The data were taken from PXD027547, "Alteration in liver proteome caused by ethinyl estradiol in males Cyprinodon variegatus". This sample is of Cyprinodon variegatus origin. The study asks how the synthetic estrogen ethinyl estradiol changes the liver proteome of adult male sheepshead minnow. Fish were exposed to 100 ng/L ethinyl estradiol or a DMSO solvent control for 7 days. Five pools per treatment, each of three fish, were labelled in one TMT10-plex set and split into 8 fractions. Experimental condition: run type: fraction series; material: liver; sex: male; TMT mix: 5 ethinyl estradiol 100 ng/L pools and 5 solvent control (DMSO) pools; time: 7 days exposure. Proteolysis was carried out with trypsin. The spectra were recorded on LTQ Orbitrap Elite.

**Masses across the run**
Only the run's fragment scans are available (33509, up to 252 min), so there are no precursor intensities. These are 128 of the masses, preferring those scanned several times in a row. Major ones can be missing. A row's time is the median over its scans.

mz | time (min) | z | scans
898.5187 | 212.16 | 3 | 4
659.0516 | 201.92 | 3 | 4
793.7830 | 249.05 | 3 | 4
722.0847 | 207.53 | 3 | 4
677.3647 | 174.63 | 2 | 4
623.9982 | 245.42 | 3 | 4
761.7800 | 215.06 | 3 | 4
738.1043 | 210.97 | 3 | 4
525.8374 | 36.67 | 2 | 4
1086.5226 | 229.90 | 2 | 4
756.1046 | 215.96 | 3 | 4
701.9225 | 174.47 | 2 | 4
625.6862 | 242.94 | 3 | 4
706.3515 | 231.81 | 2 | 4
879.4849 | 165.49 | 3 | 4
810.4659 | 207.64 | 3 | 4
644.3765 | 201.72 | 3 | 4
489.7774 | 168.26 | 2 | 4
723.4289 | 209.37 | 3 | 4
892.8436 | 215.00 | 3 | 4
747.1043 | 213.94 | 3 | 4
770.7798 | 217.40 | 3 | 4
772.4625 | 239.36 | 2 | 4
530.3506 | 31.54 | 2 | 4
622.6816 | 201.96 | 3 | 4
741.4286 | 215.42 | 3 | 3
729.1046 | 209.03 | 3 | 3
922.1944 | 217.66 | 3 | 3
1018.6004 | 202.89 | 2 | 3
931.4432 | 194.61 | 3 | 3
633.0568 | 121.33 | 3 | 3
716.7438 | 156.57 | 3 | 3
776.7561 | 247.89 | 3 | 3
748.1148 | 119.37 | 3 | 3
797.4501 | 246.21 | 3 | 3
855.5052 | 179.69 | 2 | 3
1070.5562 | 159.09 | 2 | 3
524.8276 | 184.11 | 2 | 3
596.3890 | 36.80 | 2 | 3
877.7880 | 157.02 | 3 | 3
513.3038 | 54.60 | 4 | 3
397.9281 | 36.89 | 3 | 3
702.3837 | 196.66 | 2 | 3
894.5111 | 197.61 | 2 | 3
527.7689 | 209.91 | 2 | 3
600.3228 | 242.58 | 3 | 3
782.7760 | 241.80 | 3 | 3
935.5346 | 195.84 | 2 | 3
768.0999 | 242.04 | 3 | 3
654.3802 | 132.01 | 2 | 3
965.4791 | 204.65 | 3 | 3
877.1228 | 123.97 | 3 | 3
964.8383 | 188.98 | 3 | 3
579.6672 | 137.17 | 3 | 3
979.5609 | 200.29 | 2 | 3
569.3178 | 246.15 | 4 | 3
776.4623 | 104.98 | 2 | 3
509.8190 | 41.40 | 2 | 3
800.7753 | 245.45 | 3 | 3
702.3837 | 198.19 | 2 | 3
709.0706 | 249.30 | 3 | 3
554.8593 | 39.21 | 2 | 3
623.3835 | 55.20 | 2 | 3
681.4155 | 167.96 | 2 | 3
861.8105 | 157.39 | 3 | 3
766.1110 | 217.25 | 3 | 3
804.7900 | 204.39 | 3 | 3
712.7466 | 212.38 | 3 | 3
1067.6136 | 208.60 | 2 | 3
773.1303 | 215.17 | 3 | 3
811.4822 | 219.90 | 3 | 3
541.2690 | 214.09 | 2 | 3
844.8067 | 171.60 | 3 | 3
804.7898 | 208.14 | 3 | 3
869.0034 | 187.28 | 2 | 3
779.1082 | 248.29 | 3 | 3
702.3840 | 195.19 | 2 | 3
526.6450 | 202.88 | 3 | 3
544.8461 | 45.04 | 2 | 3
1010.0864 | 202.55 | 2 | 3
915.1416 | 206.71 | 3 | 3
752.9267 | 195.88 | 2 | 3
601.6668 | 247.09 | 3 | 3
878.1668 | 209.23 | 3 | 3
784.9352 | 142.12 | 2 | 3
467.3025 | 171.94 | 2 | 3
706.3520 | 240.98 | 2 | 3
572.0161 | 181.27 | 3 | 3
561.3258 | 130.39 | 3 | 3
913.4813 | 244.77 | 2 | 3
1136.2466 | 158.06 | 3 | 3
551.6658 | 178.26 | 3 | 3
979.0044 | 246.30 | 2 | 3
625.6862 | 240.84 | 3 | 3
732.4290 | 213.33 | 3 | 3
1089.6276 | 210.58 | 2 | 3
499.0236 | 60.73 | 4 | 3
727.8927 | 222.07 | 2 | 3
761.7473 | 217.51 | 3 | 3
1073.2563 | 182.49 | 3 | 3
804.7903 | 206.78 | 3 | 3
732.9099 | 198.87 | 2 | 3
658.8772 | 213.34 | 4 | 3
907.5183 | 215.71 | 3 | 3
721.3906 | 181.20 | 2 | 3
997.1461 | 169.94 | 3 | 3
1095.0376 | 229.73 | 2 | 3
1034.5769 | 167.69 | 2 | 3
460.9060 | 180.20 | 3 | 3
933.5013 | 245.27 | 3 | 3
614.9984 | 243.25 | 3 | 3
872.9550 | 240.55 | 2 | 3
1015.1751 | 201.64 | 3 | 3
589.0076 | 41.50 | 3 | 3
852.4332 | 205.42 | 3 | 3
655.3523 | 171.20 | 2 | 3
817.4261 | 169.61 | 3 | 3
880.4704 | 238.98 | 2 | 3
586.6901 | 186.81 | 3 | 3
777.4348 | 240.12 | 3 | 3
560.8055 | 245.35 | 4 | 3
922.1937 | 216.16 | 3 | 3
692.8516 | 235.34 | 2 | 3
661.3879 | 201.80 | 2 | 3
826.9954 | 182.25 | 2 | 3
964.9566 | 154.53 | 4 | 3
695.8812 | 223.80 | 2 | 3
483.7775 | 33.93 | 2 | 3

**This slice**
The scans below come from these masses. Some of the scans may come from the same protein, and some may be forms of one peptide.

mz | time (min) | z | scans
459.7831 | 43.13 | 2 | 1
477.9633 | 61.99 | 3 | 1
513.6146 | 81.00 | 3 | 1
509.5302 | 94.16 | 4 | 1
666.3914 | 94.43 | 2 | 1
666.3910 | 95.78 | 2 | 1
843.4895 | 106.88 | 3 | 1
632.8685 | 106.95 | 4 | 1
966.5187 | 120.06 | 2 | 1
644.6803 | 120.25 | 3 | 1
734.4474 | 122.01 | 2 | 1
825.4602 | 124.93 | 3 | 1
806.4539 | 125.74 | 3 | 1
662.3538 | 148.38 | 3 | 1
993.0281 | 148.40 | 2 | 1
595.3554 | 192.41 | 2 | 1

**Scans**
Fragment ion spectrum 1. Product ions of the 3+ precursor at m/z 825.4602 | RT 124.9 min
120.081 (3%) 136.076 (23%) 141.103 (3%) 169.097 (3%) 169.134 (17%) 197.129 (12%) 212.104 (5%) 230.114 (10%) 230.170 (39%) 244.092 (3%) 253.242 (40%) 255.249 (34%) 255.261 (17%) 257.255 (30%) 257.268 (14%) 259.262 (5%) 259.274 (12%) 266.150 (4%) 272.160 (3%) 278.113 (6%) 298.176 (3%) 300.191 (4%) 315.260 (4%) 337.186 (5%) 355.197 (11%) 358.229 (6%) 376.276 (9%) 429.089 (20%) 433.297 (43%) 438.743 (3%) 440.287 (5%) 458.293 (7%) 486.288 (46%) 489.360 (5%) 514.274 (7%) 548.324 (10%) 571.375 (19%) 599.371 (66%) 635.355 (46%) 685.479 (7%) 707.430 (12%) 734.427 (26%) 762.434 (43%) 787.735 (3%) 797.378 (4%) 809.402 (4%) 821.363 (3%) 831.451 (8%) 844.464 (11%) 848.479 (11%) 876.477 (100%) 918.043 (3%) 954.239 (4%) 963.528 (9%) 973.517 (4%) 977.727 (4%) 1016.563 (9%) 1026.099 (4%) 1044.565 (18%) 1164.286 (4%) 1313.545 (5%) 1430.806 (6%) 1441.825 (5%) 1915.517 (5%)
Proposed peptide: [TMT6plex]-GAQIYNPAPVTGLTQVSDGK[TMT6plex] (99%)
Protein: Dimethylglycine dehydrogenase, mitochondrial (A0A3Q2CYX2)
Peak assignments:
b6 876.477
b4 599.371
y4 635.355
b3 486.288
b5 762.434
y2 433.297
intact tag 230.170
y5 734.427
imm Y 136.076
a4 571.375
b8 1044.565
internal PV-CO 169.134
internal PV 197.129
internal PVTG 355.197
a6 848.479
y3 548.324
internal TQ 230.114
y1 376.276
y7 963.528
a3 458.293
b2 358.229
internal YN 278.113
y12 1430.806
internal NP 212.104
y3-NH3 2+ 266.150
internal PVT 298.176
internal PA 169.097
internal TGL 272.160
internal PA-CO 141.103

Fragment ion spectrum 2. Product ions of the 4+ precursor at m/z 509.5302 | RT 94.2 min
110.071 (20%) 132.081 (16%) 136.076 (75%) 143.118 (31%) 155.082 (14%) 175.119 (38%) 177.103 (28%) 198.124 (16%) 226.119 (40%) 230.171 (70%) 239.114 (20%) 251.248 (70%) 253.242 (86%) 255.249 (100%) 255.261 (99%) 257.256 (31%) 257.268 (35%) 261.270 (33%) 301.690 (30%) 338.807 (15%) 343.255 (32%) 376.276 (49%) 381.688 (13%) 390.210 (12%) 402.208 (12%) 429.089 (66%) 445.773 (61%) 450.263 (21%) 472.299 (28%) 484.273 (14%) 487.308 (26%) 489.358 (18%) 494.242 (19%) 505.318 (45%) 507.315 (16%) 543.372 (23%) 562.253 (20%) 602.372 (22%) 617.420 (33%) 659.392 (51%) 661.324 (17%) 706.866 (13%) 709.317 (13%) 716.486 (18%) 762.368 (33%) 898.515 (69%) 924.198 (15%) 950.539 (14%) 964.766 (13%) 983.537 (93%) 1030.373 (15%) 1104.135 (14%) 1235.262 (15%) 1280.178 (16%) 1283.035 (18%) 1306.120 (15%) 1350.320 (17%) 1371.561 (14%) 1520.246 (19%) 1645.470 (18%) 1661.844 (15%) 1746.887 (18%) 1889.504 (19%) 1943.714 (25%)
Proposed peptide: THWHVTPQYLIGPEK[TMT6plex] (99%)
Protein: Dimethylglycine dehydrogenase, mitochondrial (A0A3Q2CYX2)
Peak assignments:
imm Y 136.076
intact tag 230.171
y4 659.392
y1 376.276
y2 505.318
b6 762.368
y3 2+ 301.690
y2-H2O 487.308
y3 602.372
b4 562.253
b2 239.114
imm H 110.071
b8 2+ 494.242
b5 661.324
b6 2+ 381.688

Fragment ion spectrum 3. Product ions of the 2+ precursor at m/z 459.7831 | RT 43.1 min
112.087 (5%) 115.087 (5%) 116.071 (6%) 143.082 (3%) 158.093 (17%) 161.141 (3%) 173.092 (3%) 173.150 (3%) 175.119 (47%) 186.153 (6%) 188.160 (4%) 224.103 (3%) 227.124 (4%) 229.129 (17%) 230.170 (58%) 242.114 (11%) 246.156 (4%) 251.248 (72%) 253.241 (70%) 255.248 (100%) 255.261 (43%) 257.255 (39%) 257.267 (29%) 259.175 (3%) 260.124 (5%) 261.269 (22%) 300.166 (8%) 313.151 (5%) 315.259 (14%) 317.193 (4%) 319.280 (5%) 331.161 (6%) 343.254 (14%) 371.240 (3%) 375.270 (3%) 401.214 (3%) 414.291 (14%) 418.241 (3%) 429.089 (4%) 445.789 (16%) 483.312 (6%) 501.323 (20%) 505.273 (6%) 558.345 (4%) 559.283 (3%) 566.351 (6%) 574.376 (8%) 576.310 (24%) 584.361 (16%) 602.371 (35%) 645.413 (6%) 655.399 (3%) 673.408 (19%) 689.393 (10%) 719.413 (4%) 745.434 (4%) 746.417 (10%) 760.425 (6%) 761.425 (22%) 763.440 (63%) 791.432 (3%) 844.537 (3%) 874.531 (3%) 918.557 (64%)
Proposed peptide: [TMT6plex]-IASTAAR (99%)
Protein: Dimethylglycine dehydrogenase, mitochondrial (A0A3Q2CYX2)
Peak assignments:
p 918.557
intact tag 230.170
y1 175.119
b4 602.371
y6 576.310
b3 501.323
b5 673.408
y1-NH3 158.093
y2-NH3 229.129
b4-H2O 584.361
b2 414.291
b1 343.254
a1 315.259
internal AST-H2O 242.114
a4 574.376
y3-NH3 300.166
b3-H2O 483.312
y5 505.273
internal ASTA 331.161
a5 645.413
imm R-NH3 112.087
internal AST 260.124
y3 317.193
y2 246.156
y6-NH3 559.283
y4-NH3 401.214
y4 418.241
b5-H2O 655.399

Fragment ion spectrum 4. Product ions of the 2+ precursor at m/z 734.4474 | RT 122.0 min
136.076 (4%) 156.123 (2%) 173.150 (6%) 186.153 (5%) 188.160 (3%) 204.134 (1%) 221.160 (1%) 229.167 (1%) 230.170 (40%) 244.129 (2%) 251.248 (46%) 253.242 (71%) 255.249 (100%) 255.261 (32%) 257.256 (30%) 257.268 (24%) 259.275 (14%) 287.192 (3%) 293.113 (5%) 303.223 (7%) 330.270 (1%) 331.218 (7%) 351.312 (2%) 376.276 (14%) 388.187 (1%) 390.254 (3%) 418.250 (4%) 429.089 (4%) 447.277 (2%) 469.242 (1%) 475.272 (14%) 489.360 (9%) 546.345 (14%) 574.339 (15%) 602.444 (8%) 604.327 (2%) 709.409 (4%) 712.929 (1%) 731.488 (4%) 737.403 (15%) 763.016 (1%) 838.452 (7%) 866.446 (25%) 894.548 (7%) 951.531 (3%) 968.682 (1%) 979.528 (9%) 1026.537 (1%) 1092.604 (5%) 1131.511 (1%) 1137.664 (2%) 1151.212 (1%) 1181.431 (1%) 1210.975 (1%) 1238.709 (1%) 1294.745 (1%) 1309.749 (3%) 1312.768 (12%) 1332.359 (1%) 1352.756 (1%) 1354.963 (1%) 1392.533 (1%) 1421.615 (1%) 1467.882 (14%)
Proposed peptide: [TMT6plex]-TSGVYQ[Deamidated]LLK[TMT6plex] (99%)
Protein: Dimethylglycine dehydrogenase, mitochondrial (A0A3Q2CYX2)
Peak assignments:
intact tag 230.170
b6 866.446
b5 737.403
b4 574.339
y1 376.276
p 1467.882
b3 475.272
a4 546.345
y2 489.360
b7 979.528
y3 602.444
y5 894.548
a6 838.452
a1 303.223
b1 331.218
b8 1092.604
a5 709.409
y4 731.488
imm Y 136.076
b2 418.250
a7 951.531
a2 390.254
y8 1137.664
internal SGV 244.129
a3 447.277

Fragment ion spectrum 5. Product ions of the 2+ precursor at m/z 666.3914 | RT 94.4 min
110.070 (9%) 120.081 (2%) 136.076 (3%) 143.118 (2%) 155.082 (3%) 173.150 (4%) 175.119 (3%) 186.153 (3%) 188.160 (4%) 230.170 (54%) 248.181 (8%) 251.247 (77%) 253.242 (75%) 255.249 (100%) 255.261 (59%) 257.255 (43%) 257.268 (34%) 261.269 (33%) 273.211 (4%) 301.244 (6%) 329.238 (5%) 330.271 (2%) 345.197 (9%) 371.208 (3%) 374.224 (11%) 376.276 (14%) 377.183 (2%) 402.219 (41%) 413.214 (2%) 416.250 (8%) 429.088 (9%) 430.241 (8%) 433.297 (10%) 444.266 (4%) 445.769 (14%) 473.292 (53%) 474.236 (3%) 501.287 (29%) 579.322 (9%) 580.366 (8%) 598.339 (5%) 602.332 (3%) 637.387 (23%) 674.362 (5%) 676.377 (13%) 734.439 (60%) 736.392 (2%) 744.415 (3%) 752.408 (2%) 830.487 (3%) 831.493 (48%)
Proposed peptide: [TMT6plex]-DGVPPGFGK[TMT6plex] (99%)
Protein: Dimethylglycine dehydrogenase, mitochondrial (A0A3Q2CYX2)
Peak assignments:
y5 734.439
intact tag 230.170
a3 473.292
y6 831.493
b2 402.219
b3 501.287
y4 637.387
y1 376.276
a2 374.224
y2 433.297
b1 345.197
y3 580.366
y6 2+ 416.250
b4 598.339
imm F 120.081
b6 752.408

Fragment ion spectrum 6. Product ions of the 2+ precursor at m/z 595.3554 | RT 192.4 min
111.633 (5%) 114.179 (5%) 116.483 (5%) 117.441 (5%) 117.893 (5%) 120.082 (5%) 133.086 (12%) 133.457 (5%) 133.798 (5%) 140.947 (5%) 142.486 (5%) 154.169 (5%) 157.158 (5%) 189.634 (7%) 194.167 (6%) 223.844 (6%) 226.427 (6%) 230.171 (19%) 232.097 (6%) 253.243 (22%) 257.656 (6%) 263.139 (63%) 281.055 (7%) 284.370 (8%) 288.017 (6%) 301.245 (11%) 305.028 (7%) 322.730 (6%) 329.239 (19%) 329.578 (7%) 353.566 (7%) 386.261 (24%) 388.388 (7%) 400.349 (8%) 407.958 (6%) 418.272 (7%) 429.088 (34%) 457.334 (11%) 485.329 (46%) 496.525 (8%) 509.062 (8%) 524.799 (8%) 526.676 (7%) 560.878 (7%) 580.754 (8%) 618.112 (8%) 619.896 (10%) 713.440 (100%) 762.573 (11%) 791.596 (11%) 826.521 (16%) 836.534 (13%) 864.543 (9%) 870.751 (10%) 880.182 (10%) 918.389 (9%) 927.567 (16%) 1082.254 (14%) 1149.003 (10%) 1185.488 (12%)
Proposed peptide: [TMT6plex]-VGVIDLTPF (99%)
Protein: Dimethylglycine dehydrogenase, mitochondrial (A0A3Q2CYX2)
Peak assignments:
b5 713.440
y2 263.139
b3 485.329
b2 386.261
intact tag 230.171
b1 329.239
b6 826.521
b7 927.567
a1 301.245
a3 457.334
imm F 120.082

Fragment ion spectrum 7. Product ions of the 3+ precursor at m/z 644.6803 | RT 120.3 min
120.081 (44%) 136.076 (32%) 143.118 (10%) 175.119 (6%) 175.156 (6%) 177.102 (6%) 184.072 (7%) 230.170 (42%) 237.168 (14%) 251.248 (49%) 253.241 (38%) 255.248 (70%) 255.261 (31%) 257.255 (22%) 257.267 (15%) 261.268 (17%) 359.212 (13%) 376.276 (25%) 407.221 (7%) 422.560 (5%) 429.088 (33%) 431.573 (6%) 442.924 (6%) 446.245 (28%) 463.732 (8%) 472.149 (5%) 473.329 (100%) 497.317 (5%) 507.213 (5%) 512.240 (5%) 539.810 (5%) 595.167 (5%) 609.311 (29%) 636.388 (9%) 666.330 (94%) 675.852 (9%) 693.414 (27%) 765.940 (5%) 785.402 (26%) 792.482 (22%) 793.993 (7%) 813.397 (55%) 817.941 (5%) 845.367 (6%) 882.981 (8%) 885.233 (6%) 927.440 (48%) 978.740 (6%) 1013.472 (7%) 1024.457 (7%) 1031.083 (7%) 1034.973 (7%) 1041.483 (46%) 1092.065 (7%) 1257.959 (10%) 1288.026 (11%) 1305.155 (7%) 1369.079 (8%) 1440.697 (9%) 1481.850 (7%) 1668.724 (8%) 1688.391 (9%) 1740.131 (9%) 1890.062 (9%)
Proposed peptide: [TMT6plex]-ESYGFNNVVGYPK[TMT6plex] (99%)
Protein: Dimethylglycine dehydrogenase, mitochondrial (A0A3Q2CYX2)
Peak assignments:
y2 473.329
b4 666.330
b5 813.397
b6 927.440
b7 1041.483
imm F 120.081
intact tag 230.170
imm Y 136.076
b3 609.311
b2 446.245
y4 693.414
a5 785.402
y1 376.276
y5 792.482
y2 2+ 237.168
b1 359.212
y3 636.388
b7-NH3 1024.457

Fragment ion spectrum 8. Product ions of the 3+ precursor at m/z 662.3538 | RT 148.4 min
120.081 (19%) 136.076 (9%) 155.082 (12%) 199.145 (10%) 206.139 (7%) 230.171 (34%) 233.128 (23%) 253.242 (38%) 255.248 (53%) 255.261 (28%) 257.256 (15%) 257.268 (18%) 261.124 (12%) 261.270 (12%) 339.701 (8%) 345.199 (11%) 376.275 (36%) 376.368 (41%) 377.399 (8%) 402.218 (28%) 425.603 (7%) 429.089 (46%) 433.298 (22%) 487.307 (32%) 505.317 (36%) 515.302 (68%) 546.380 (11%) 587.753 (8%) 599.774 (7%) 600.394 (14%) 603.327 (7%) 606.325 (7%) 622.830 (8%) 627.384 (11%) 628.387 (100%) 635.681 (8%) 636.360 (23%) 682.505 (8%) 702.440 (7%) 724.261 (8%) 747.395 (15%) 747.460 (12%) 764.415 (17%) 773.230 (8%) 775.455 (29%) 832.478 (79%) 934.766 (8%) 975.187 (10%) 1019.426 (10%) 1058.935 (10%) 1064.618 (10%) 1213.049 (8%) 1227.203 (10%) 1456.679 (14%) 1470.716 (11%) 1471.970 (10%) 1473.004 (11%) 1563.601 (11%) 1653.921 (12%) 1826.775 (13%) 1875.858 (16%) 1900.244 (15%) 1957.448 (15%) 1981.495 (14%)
Proposed peptide: [TMT6plex]-DGLLFGPYEQMEK[TMT6plex] (99%)
Protein: Dimethylglycine dehydrogenase, mitochondrial (A0A3Q2CYX2)
Peak assignments:
b4 628.387
b6 832.478
b3 515.302
y2 505.317
y1 376.275
intact tag 230.171
a3 487.307
b5 775.455
b2 402.218
y3 636.360
internal PY-CO 233.128
imm F 120.081
y4 764.415
y4-NH3 747.395
a4 600.394
internal GP 155.082
a5 747.460
internal PY 261.124
b1 345.199
imm Y 136.076

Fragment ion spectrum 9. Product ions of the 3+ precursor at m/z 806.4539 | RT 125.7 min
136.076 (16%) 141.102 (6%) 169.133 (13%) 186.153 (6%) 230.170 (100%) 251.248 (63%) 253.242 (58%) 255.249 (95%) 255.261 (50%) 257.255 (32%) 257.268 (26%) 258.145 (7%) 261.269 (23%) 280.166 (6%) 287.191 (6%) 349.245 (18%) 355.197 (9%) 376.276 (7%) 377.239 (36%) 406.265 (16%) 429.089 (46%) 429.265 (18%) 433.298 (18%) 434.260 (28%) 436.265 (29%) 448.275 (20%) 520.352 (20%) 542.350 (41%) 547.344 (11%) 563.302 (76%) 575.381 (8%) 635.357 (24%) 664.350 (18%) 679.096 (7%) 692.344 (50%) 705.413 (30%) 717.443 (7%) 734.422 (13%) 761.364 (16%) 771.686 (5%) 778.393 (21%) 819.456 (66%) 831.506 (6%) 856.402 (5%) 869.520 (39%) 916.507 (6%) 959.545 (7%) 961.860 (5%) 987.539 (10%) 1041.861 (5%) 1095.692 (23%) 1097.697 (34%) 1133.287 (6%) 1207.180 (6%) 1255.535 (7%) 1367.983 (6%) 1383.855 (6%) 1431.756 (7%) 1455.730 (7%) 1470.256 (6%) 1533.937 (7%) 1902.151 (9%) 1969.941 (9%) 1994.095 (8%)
Compared with scan 1, this peptide measures about 57.02 Da lighter. Shared peaks include that scan's y1, y2, y4 and y5. Moved by the same mass: that scan's b3 to 429.265 (b2 here), b4 to 542.350 (b3 here), b5 to 705.413 (b4 here), b6 to 819.456 (b5 here), b8 to 987.539 (b7 here).
Proposed peptide: [TMT6plex]-AQIYNPAPVTGLTQVSDGK[TMT6plex] (99%)
Protein: Dimethylglycine dehydrogenase, mitochondrial (A0A3Q2CYX2)
Peak assignments:
intact tag 230.170
b5 819.456
b3 542.350
b4 705.413
y4 635.357
y2 433.298
b2 429.265
imm Y 136.076
y5 734.422
b7 987.539
a7 959.545
y1 376.276
b6 916.507

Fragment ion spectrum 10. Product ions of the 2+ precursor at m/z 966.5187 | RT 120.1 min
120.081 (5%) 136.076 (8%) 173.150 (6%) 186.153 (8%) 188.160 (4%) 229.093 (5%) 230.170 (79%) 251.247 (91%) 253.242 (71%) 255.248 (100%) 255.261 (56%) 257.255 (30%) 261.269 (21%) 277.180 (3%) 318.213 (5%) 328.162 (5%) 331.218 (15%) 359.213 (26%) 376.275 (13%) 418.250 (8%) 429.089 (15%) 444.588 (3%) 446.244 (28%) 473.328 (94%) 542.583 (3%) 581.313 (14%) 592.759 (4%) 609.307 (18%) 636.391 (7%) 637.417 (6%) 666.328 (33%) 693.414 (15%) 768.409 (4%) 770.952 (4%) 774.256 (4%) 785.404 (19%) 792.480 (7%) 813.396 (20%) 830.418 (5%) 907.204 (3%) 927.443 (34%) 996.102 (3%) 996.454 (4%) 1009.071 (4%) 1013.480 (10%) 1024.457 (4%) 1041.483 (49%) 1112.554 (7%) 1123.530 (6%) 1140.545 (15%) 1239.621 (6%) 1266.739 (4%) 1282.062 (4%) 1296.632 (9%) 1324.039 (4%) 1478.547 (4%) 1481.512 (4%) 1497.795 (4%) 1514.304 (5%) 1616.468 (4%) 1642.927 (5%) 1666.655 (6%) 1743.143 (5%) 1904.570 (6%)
The same neutral mass as scan 7, at another charge and at about the same time. Shared peaks include scan 7's b5, b6, b7, y1, y2, y3, y4 and y5.
Proposed peptide: [TMT6plex]-ESYGFNNVVGYPK[TMT6plex] (99%)
Protein: Dimethylglycine dehydrogenase, mitochondrial (A0A3Q2CYX2)
Peak assignments:
y2 473.328
intact tag 230.170
b7 1041.483
b6 927.443
b4 666.328
b2 446.244
b1 359.213
b5 813.396
a5 785.404
b3 609.307
b8 1140.545
a1 331.218
y4 693.414
a3 581.313
y1 376.275
b10 1296.632
a2 418.250
imm Y 136.076
a8 1112.554
y5 792.480
y3 636.391
b9 1239.621
b8-NH3 1123.530
imm F 120.081
internal NN 229.093
internal NNV 328.162
b7-NH3 1024.457

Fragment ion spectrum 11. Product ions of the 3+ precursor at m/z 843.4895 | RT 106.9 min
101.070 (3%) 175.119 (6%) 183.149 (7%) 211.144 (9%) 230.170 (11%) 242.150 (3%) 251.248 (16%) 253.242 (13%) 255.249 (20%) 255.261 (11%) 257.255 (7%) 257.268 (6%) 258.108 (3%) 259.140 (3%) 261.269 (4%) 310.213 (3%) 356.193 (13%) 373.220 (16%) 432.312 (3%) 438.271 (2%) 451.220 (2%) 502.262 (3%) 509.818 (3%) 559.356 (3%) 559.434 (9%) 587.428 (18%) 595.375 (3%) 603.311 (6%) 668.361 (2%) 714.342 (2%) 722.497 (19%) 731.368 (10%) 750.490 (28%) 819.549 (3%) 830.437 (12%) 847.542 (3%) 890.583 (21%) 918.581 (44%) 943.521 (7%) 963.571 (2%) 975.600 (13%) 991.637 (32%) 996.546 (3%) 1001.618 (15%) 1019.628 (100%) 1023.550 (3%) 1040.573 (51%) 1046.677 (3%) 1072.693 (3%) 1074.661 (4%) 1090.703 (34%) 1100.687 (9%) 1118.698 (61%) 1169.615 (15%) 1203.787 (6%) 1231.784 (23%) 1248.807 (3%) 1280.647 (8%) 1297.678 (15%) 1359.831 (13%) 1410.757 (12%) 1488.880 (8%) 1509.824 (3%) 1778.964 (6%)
Proposed peptide: [TMT6plex]-K[TMT6plex]YPATVIQEPLVQTEPTR (99%)
Protein: Dimethylglycine dehydrogenase, mitochondrial (A0A3Q2CYX2)
Peak assignments:
b5 1019.628
b6 1118.698
y9 1040.573
b4 918.581
a6 1090.703
a5 991.637
b2 750.490
b7 1231.784
a4 890.583
a2 722.497
b1 587.428
y3 373.220
y10 1169.615
y11 1297.678
b5-H2O 1001.618
b8 1359.831
y3-NH3 356.193
y7 830.437
y12 1410.757
intact tag 230.170
y6 731.368
b6-H2O 1100.687
internal PL 211.144
a1 559.434
y11-NH3 1280.647
b9 1488.880
y8 943.521
internal PL-CO 183.149
y5 603.311
a7 1203.787
y1 175.119
y16 1778.964
a3 819.549
y13 1509.824
internal PLV 310.213
y9-NH3 1023.550
y4 502.262
b3 847.542
internal IQ 242.150
imm Q 101.070
internal QE 258.108
y2-NH3 259.140
internal PLVQTE 668.361
internal PLVQ 438.271
y6-NH3 714.342
b13 2+ 963.571

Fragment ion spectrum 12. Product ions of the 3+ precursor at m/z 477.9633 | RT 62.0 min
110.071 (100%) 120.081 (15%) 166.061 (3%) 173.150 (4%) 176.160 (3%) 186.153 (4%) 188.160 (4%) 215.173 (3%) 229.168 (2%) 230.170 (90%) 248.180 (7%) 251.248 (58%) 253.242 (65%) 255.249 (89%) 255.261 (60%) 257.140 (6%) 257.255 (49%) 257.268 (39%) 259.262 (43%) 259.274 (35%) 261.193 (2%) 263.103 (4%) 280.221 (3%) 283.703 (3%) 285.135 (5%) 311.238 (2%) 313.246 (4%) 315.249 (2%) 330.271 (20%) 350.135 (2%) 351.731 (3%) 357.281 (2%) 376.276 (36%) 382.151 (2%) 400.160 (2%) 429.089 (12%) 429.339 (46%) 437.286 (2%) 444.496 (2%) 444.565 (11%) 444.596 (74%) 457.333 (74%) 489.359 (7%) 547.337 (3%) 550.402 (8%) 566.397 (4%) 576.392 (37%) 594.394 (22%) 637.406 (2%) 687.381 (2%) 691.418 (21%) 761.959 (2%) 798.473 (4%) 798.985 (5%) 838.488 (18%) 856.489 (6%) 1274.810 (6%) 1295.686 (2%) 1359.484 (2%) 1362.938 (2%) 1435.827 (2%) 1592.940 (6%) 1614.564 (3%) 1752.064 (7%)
Proposed peptide: K[TMT6plex]VHFDSIK[TMT6plex] (85%); or [TMT6plex]-KVHFDSIK[TMT6plex] (5%)
The fragments leave the site open.
Protein: Dimethylglycine dehydrogenase, mitochondrial (A0A3Q2CYX2)
Peak assignments, taking the likeliest candidate:
imm H 110.071
intact tag 230.170
b2 457.333
a2 429.339
y3 576.392
y1 376.276
b3 594.394
y4 691.418
a1 330.271
y5 838.488
imm F 120.081
y2 489.359
b5 856.489
a3 566.397
internal HFD 400.160
b2 2+ 229.168
internal FDS 350.135

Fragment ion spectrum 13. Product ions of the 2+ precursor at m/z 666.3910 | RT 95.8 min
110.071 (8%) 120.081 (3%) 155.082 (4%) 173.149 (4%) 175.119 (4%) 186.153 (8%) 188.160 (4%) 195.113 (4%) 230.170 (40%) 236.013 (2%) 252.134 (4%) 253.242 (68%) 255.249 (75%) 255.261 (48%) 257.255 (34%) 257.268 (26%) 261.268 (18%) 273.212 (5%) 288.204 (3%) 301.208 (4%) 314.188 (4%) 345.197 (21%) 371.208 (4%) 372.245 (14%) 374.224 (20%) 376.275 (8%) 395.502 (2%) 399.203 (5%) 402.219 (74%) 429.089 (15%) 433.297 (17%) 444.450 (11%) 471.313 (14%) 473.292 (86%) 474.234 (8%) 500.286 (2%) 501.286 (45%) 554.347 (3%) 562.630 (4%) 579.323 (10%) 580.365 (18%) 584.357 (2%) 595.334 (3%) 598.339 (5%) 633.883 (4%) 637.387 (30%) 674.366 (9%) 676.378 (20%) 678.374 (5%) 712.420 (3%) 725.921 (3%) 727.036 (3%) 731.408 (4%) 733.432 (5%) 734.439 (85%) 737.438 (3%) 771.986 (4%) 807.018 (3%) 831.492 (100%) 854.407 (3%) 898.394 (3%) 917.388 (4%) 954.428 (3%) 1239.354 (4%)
Same precursor as scan 5. Shared peaks include that scan's b3, b4, y1, y2, y3, y4, y5 and y6.
Proposed peptide: [TMT6plex]-DGVPPGFGK[TMT6plex] (99%)
Protein: Dimethylglycine dehydrogenase, mitochondrial (A0A3Q2CYX2)
Peak assignments:
y6 831.492
a3 473.292
y5 734.439
b2 402.219
b3 501.286
intact tag 230.170
y4 637.387
b1 345.197
a2 374.224
y3 580.365
y2 433.297
y1 376.275
b4 598.339
internal PPGF 399.203
internal PPG 252.134
internal PG 155.082
internal PP 195.113
imm F 120.081

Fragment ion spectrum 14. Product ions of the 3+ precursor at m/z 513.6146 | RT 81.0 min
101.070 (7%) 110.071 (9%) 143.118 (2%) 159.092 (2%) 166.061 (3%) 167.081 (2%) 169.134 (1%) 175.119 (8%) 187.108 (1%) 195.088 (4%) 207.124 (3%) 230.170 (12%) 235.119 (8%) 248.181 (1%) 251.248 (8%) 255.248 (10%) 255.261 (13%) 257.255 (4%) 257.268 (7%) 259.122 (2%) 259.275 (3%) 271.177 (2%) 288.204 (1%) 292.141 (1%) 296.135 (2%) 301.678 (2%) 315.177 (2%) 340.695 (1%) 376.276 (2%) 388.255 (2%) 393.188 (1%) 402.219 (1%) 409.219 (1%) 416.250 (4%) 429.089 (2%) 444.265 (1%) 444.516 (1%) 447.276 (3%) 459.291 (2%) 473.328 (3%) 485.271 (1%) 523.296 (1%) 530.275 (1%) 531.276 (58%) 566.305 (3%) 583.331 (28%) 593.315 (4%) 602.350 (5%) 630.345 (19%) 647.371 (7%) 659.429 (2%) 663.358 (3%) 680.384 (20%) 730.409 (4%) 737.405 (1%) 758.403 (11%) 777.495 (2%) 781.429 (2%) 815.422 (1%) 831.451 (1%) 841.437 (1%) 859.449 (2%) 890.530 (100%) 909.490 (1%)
Proposed peptide: [TMT6plex]-WDVQTPHGTIR (99%)
Protein: Dimethylglycine dehydrogenase, mitochondrial (A0A3Q2CYX2)
Peak assignments:
b2 531.276
y5 583.331
y6 680.384
b3 630.345
intact tag 230.170
b4 758.403
imm H 110.071
y1 175.119
internal PH 235.119
imm Q 101.070
a3 602.350
a4 730.409
b1 416.250
internal HG 195.088
internal PH-CO 207.124
y5-NH3 566.305
y6-NH3 663.358
y2-NH3 271.177
y7 781.429
b5 859.449
internal HGT 296.135
a1 388.255
imm W 159.092
y8 909.490
y6 2+ 340.695
internal TPHG 393.188
y2 288.204
internal PHG 292.141
internal HGTI 409.219
b5-H2O 841.437
a5 831.451

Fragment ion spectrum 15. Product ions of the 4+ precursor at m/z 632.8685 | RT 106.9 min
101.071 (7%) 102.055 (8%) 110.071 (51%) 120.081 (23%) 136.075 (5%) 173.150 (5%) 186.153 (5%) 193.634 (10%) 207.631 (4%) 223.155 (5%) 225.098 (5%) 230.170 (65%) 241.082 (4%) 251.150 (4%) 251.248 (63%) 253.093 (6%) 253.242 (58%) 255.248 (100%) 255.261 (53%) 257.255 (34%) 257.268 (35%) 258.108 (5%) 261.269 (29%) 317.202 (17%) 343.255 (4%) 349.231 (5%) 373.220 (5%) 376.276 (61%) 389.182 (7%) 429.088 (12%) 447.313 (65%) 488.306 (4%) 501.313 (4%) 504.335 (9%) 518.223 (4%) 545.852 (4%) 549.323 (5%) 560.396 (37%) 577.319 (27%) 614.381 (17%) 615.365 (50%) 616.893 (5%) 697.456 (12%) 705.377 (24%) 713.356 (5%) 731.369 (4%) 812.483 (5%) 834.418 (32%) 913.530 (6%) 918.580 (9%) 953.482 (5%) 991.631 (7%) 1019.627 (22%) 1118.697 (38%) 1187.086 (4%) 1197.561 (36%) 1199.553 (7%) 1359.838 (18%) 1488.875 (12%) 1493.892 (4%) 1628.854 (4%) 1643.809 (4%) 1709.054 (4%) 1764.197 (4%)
The same neutral mass as scan 11, at another charge and at about the same time. The peaks in common include that scan's b4, b5, b6, b8, b9, y3 and y6.
Proposed peptide: [TMT6plex]-K[TMT6plex]YPATVIQEPLVQTEPTR (90%)
Protein: Dimethylglycine dehydrogenase, mitochondrial (A0A3Q2CYX2)
Peak assignments:
intact tag 230.170
b6 1118.697
b5 1019.627
b8 1359.838
b9 1488.875
b4 918.580
imm E 102.055
a5 991.631
imm Q 101.071
y3 373.220
imm Y 136.075
y6-H2O 713.356
y6 731.369
b5-H2O 2+ 501.313
Probable co-eluting peptide: [TMT6plex]-SPYQEFTDHLAK[TMT6plex] (3+), giving y1 376.276, y2 447.313, y3 560.396, b3 577.319, y4 697.456, b4 705.377, y5 812.483, b5 834.418, y6 913.530, b8 1197.561

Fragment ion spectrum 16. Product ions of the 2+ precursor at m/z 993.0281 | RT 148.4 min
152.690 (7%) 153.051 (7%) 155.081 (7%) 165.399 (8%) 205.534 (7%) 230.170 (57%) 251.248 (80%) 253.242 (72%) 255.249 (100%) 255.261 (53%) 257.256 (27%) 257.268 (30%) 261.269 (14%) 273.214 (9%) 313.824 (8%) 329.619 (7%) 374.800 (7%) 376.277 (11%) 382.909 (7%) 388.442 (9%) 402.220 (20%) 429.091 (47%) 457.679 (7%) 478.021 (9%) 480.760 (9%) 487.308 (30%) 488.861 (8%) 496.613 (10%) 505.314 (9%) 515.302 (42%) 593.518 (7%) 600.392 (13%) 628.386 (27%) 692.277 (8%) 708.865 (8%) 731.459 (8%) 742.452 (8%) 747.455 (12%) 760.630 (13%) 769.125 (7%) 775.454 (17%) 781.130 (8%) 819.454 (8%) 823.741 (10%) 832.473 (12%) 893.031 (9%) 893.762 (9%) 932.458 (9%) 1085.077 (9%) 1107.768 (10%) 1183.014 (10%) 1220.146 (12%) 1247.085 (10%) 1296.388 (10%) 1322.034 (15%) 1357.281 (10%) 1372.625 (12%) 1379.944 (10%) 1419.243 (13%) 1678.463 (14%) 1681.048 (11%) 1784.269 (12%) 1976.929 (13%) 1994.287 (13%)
The same neutral mass as scan 8, in a different charge state and at about the same time. The peaks in common include that scan's b2, b3, b4, b5, b6, y1 and y2.
Proposed peptide: [TMT6plex]-DGLLFGPYEQMEK[TMT6plex] (99%)
Protein: Dimethylglycine dehydrogenase, mitochondrial (A0A3Q2CYX2)
Peak assignments:
intact tag 230.170
b3 515.302
a3 487.308
b4 628.386
b2 402.220
b5 775.454
a4 600.392
b6 832.473
a5 747.455
y1 376.277
y2 505.314

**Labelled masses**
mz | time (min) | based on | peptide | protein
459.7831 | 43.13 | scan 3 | [TMT6plex]-IASTAAR | Dimethylglycine dehydrogenase, mitochondrial (A0A3Q2CYX2)
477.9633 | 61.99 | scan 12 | K[TMT6plex]VHFDSIK[TMT6plex] (site uncertain) | Dimethylglycine dehydrogenase, mitochondrial (A0A3Q2CYX2)
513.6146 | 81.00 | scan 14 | [TMT6plex]-WDVQTPHGTIR | Dimethylglycine dehydrogenase, mitochondrial (A0A3Q2CYX2)
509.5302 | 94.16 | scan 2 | THWHVTPQYLIGPEK[TMT6plex] | Dimethylglycine dehydrogenase, mitochondrial (A0A3Q2CYX2)
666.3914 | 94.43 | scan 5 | [TMT6plex]-DGVPPGFGK[TMT6plex] | Dimethylglycine dehydrogenase, mitochondrial (A0A3Q2CYX2)
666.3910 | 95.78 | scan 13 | [TMT6plex]-DGVPPGFGK[TMT6plex] | Dimethylglycine dehydrogenase, mitochondrial (A0A3Q2CYX2)
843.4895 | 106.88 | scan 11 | [TMT6plex]-K[TMT6plex]YPATVIQEPLVQTEPTR | Dimethylglycine dehydrogenase, mitochondrial (A0A3Q2CYX2)
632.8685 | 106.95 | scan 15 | [TMT6plex]-K[TMT6plex]YPATVIQEPLVQTEPTR | Dimethylglycine dehydrogenase, mitochondrial (A0A3Q2CYX2)
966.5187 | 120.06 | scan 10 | [TMT6plex]-ESYGFNNVVGYPK[TMT6plex] | Dimethylglycine dehydrogenase, mitochondrial (A0A3Q2CYX2)
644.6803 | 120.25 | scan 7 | [TMT6plex]-ESYGFNNVVGYPK[TMT6plex] | Dimethylglycine dehydrogenase, mitochondrial (A0A3Q2CYX2)
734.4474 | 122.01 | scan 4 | [TMT6plex]-TSGVYQ[Deamidated]LLK[TMT6plex] | Dimethylglycine dehydrogenase, mitochondrial (A0A3Q2CYX2)
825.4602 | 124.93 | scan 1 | [TMT6plex]-GAQIYNPAPVTGLTQVSDGK[TMT6plex] | Dimethylglycine dehydrogenase, mitochondrial (A0A3Q2CYX2)
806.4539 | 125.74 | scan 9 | [TMT6plex]-AQIYNPAPVTGLTQVSDGK[TMT6plex] | Dimethylglycine dehydrogenase, mitochondrial (A0A3Q2CYX2)
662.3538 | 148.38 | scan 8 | [TMT6plex]-DGLLFGPYEQMEK[TMT6plex] | Dimethylglycine dehydrogenase, mitochondrial (A0A3Q2CYX2)
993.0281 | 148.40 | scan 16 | [TMT6plex]-DGLLFGPYEQMEK[TMT6plex] | Dimethylglycine dehydrogenase, mitochondrial (A0A3Q2CYX2)
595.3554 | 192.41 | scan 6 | [TMT6plex]-VGVIDLTPF | Dimethylglycine dehydrogenase, mitochondrial (A0A3Q2CYX2)

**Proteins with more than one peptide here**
- Scans 1, 2, 3, 4, 5, 6, 7, 8, 9, 10, 11, 12, 13, 14, 15 and 16: 12 peptides of Dimethylglycine dehydrogenase, mitochondrial (A0A3Q2CYX2). These scans cover residues 112-119, 142-148, 159-173, 215-245, 310-322, 332-340, 452-464, 476-484, 534-542 and 842-859 of its 870 residues.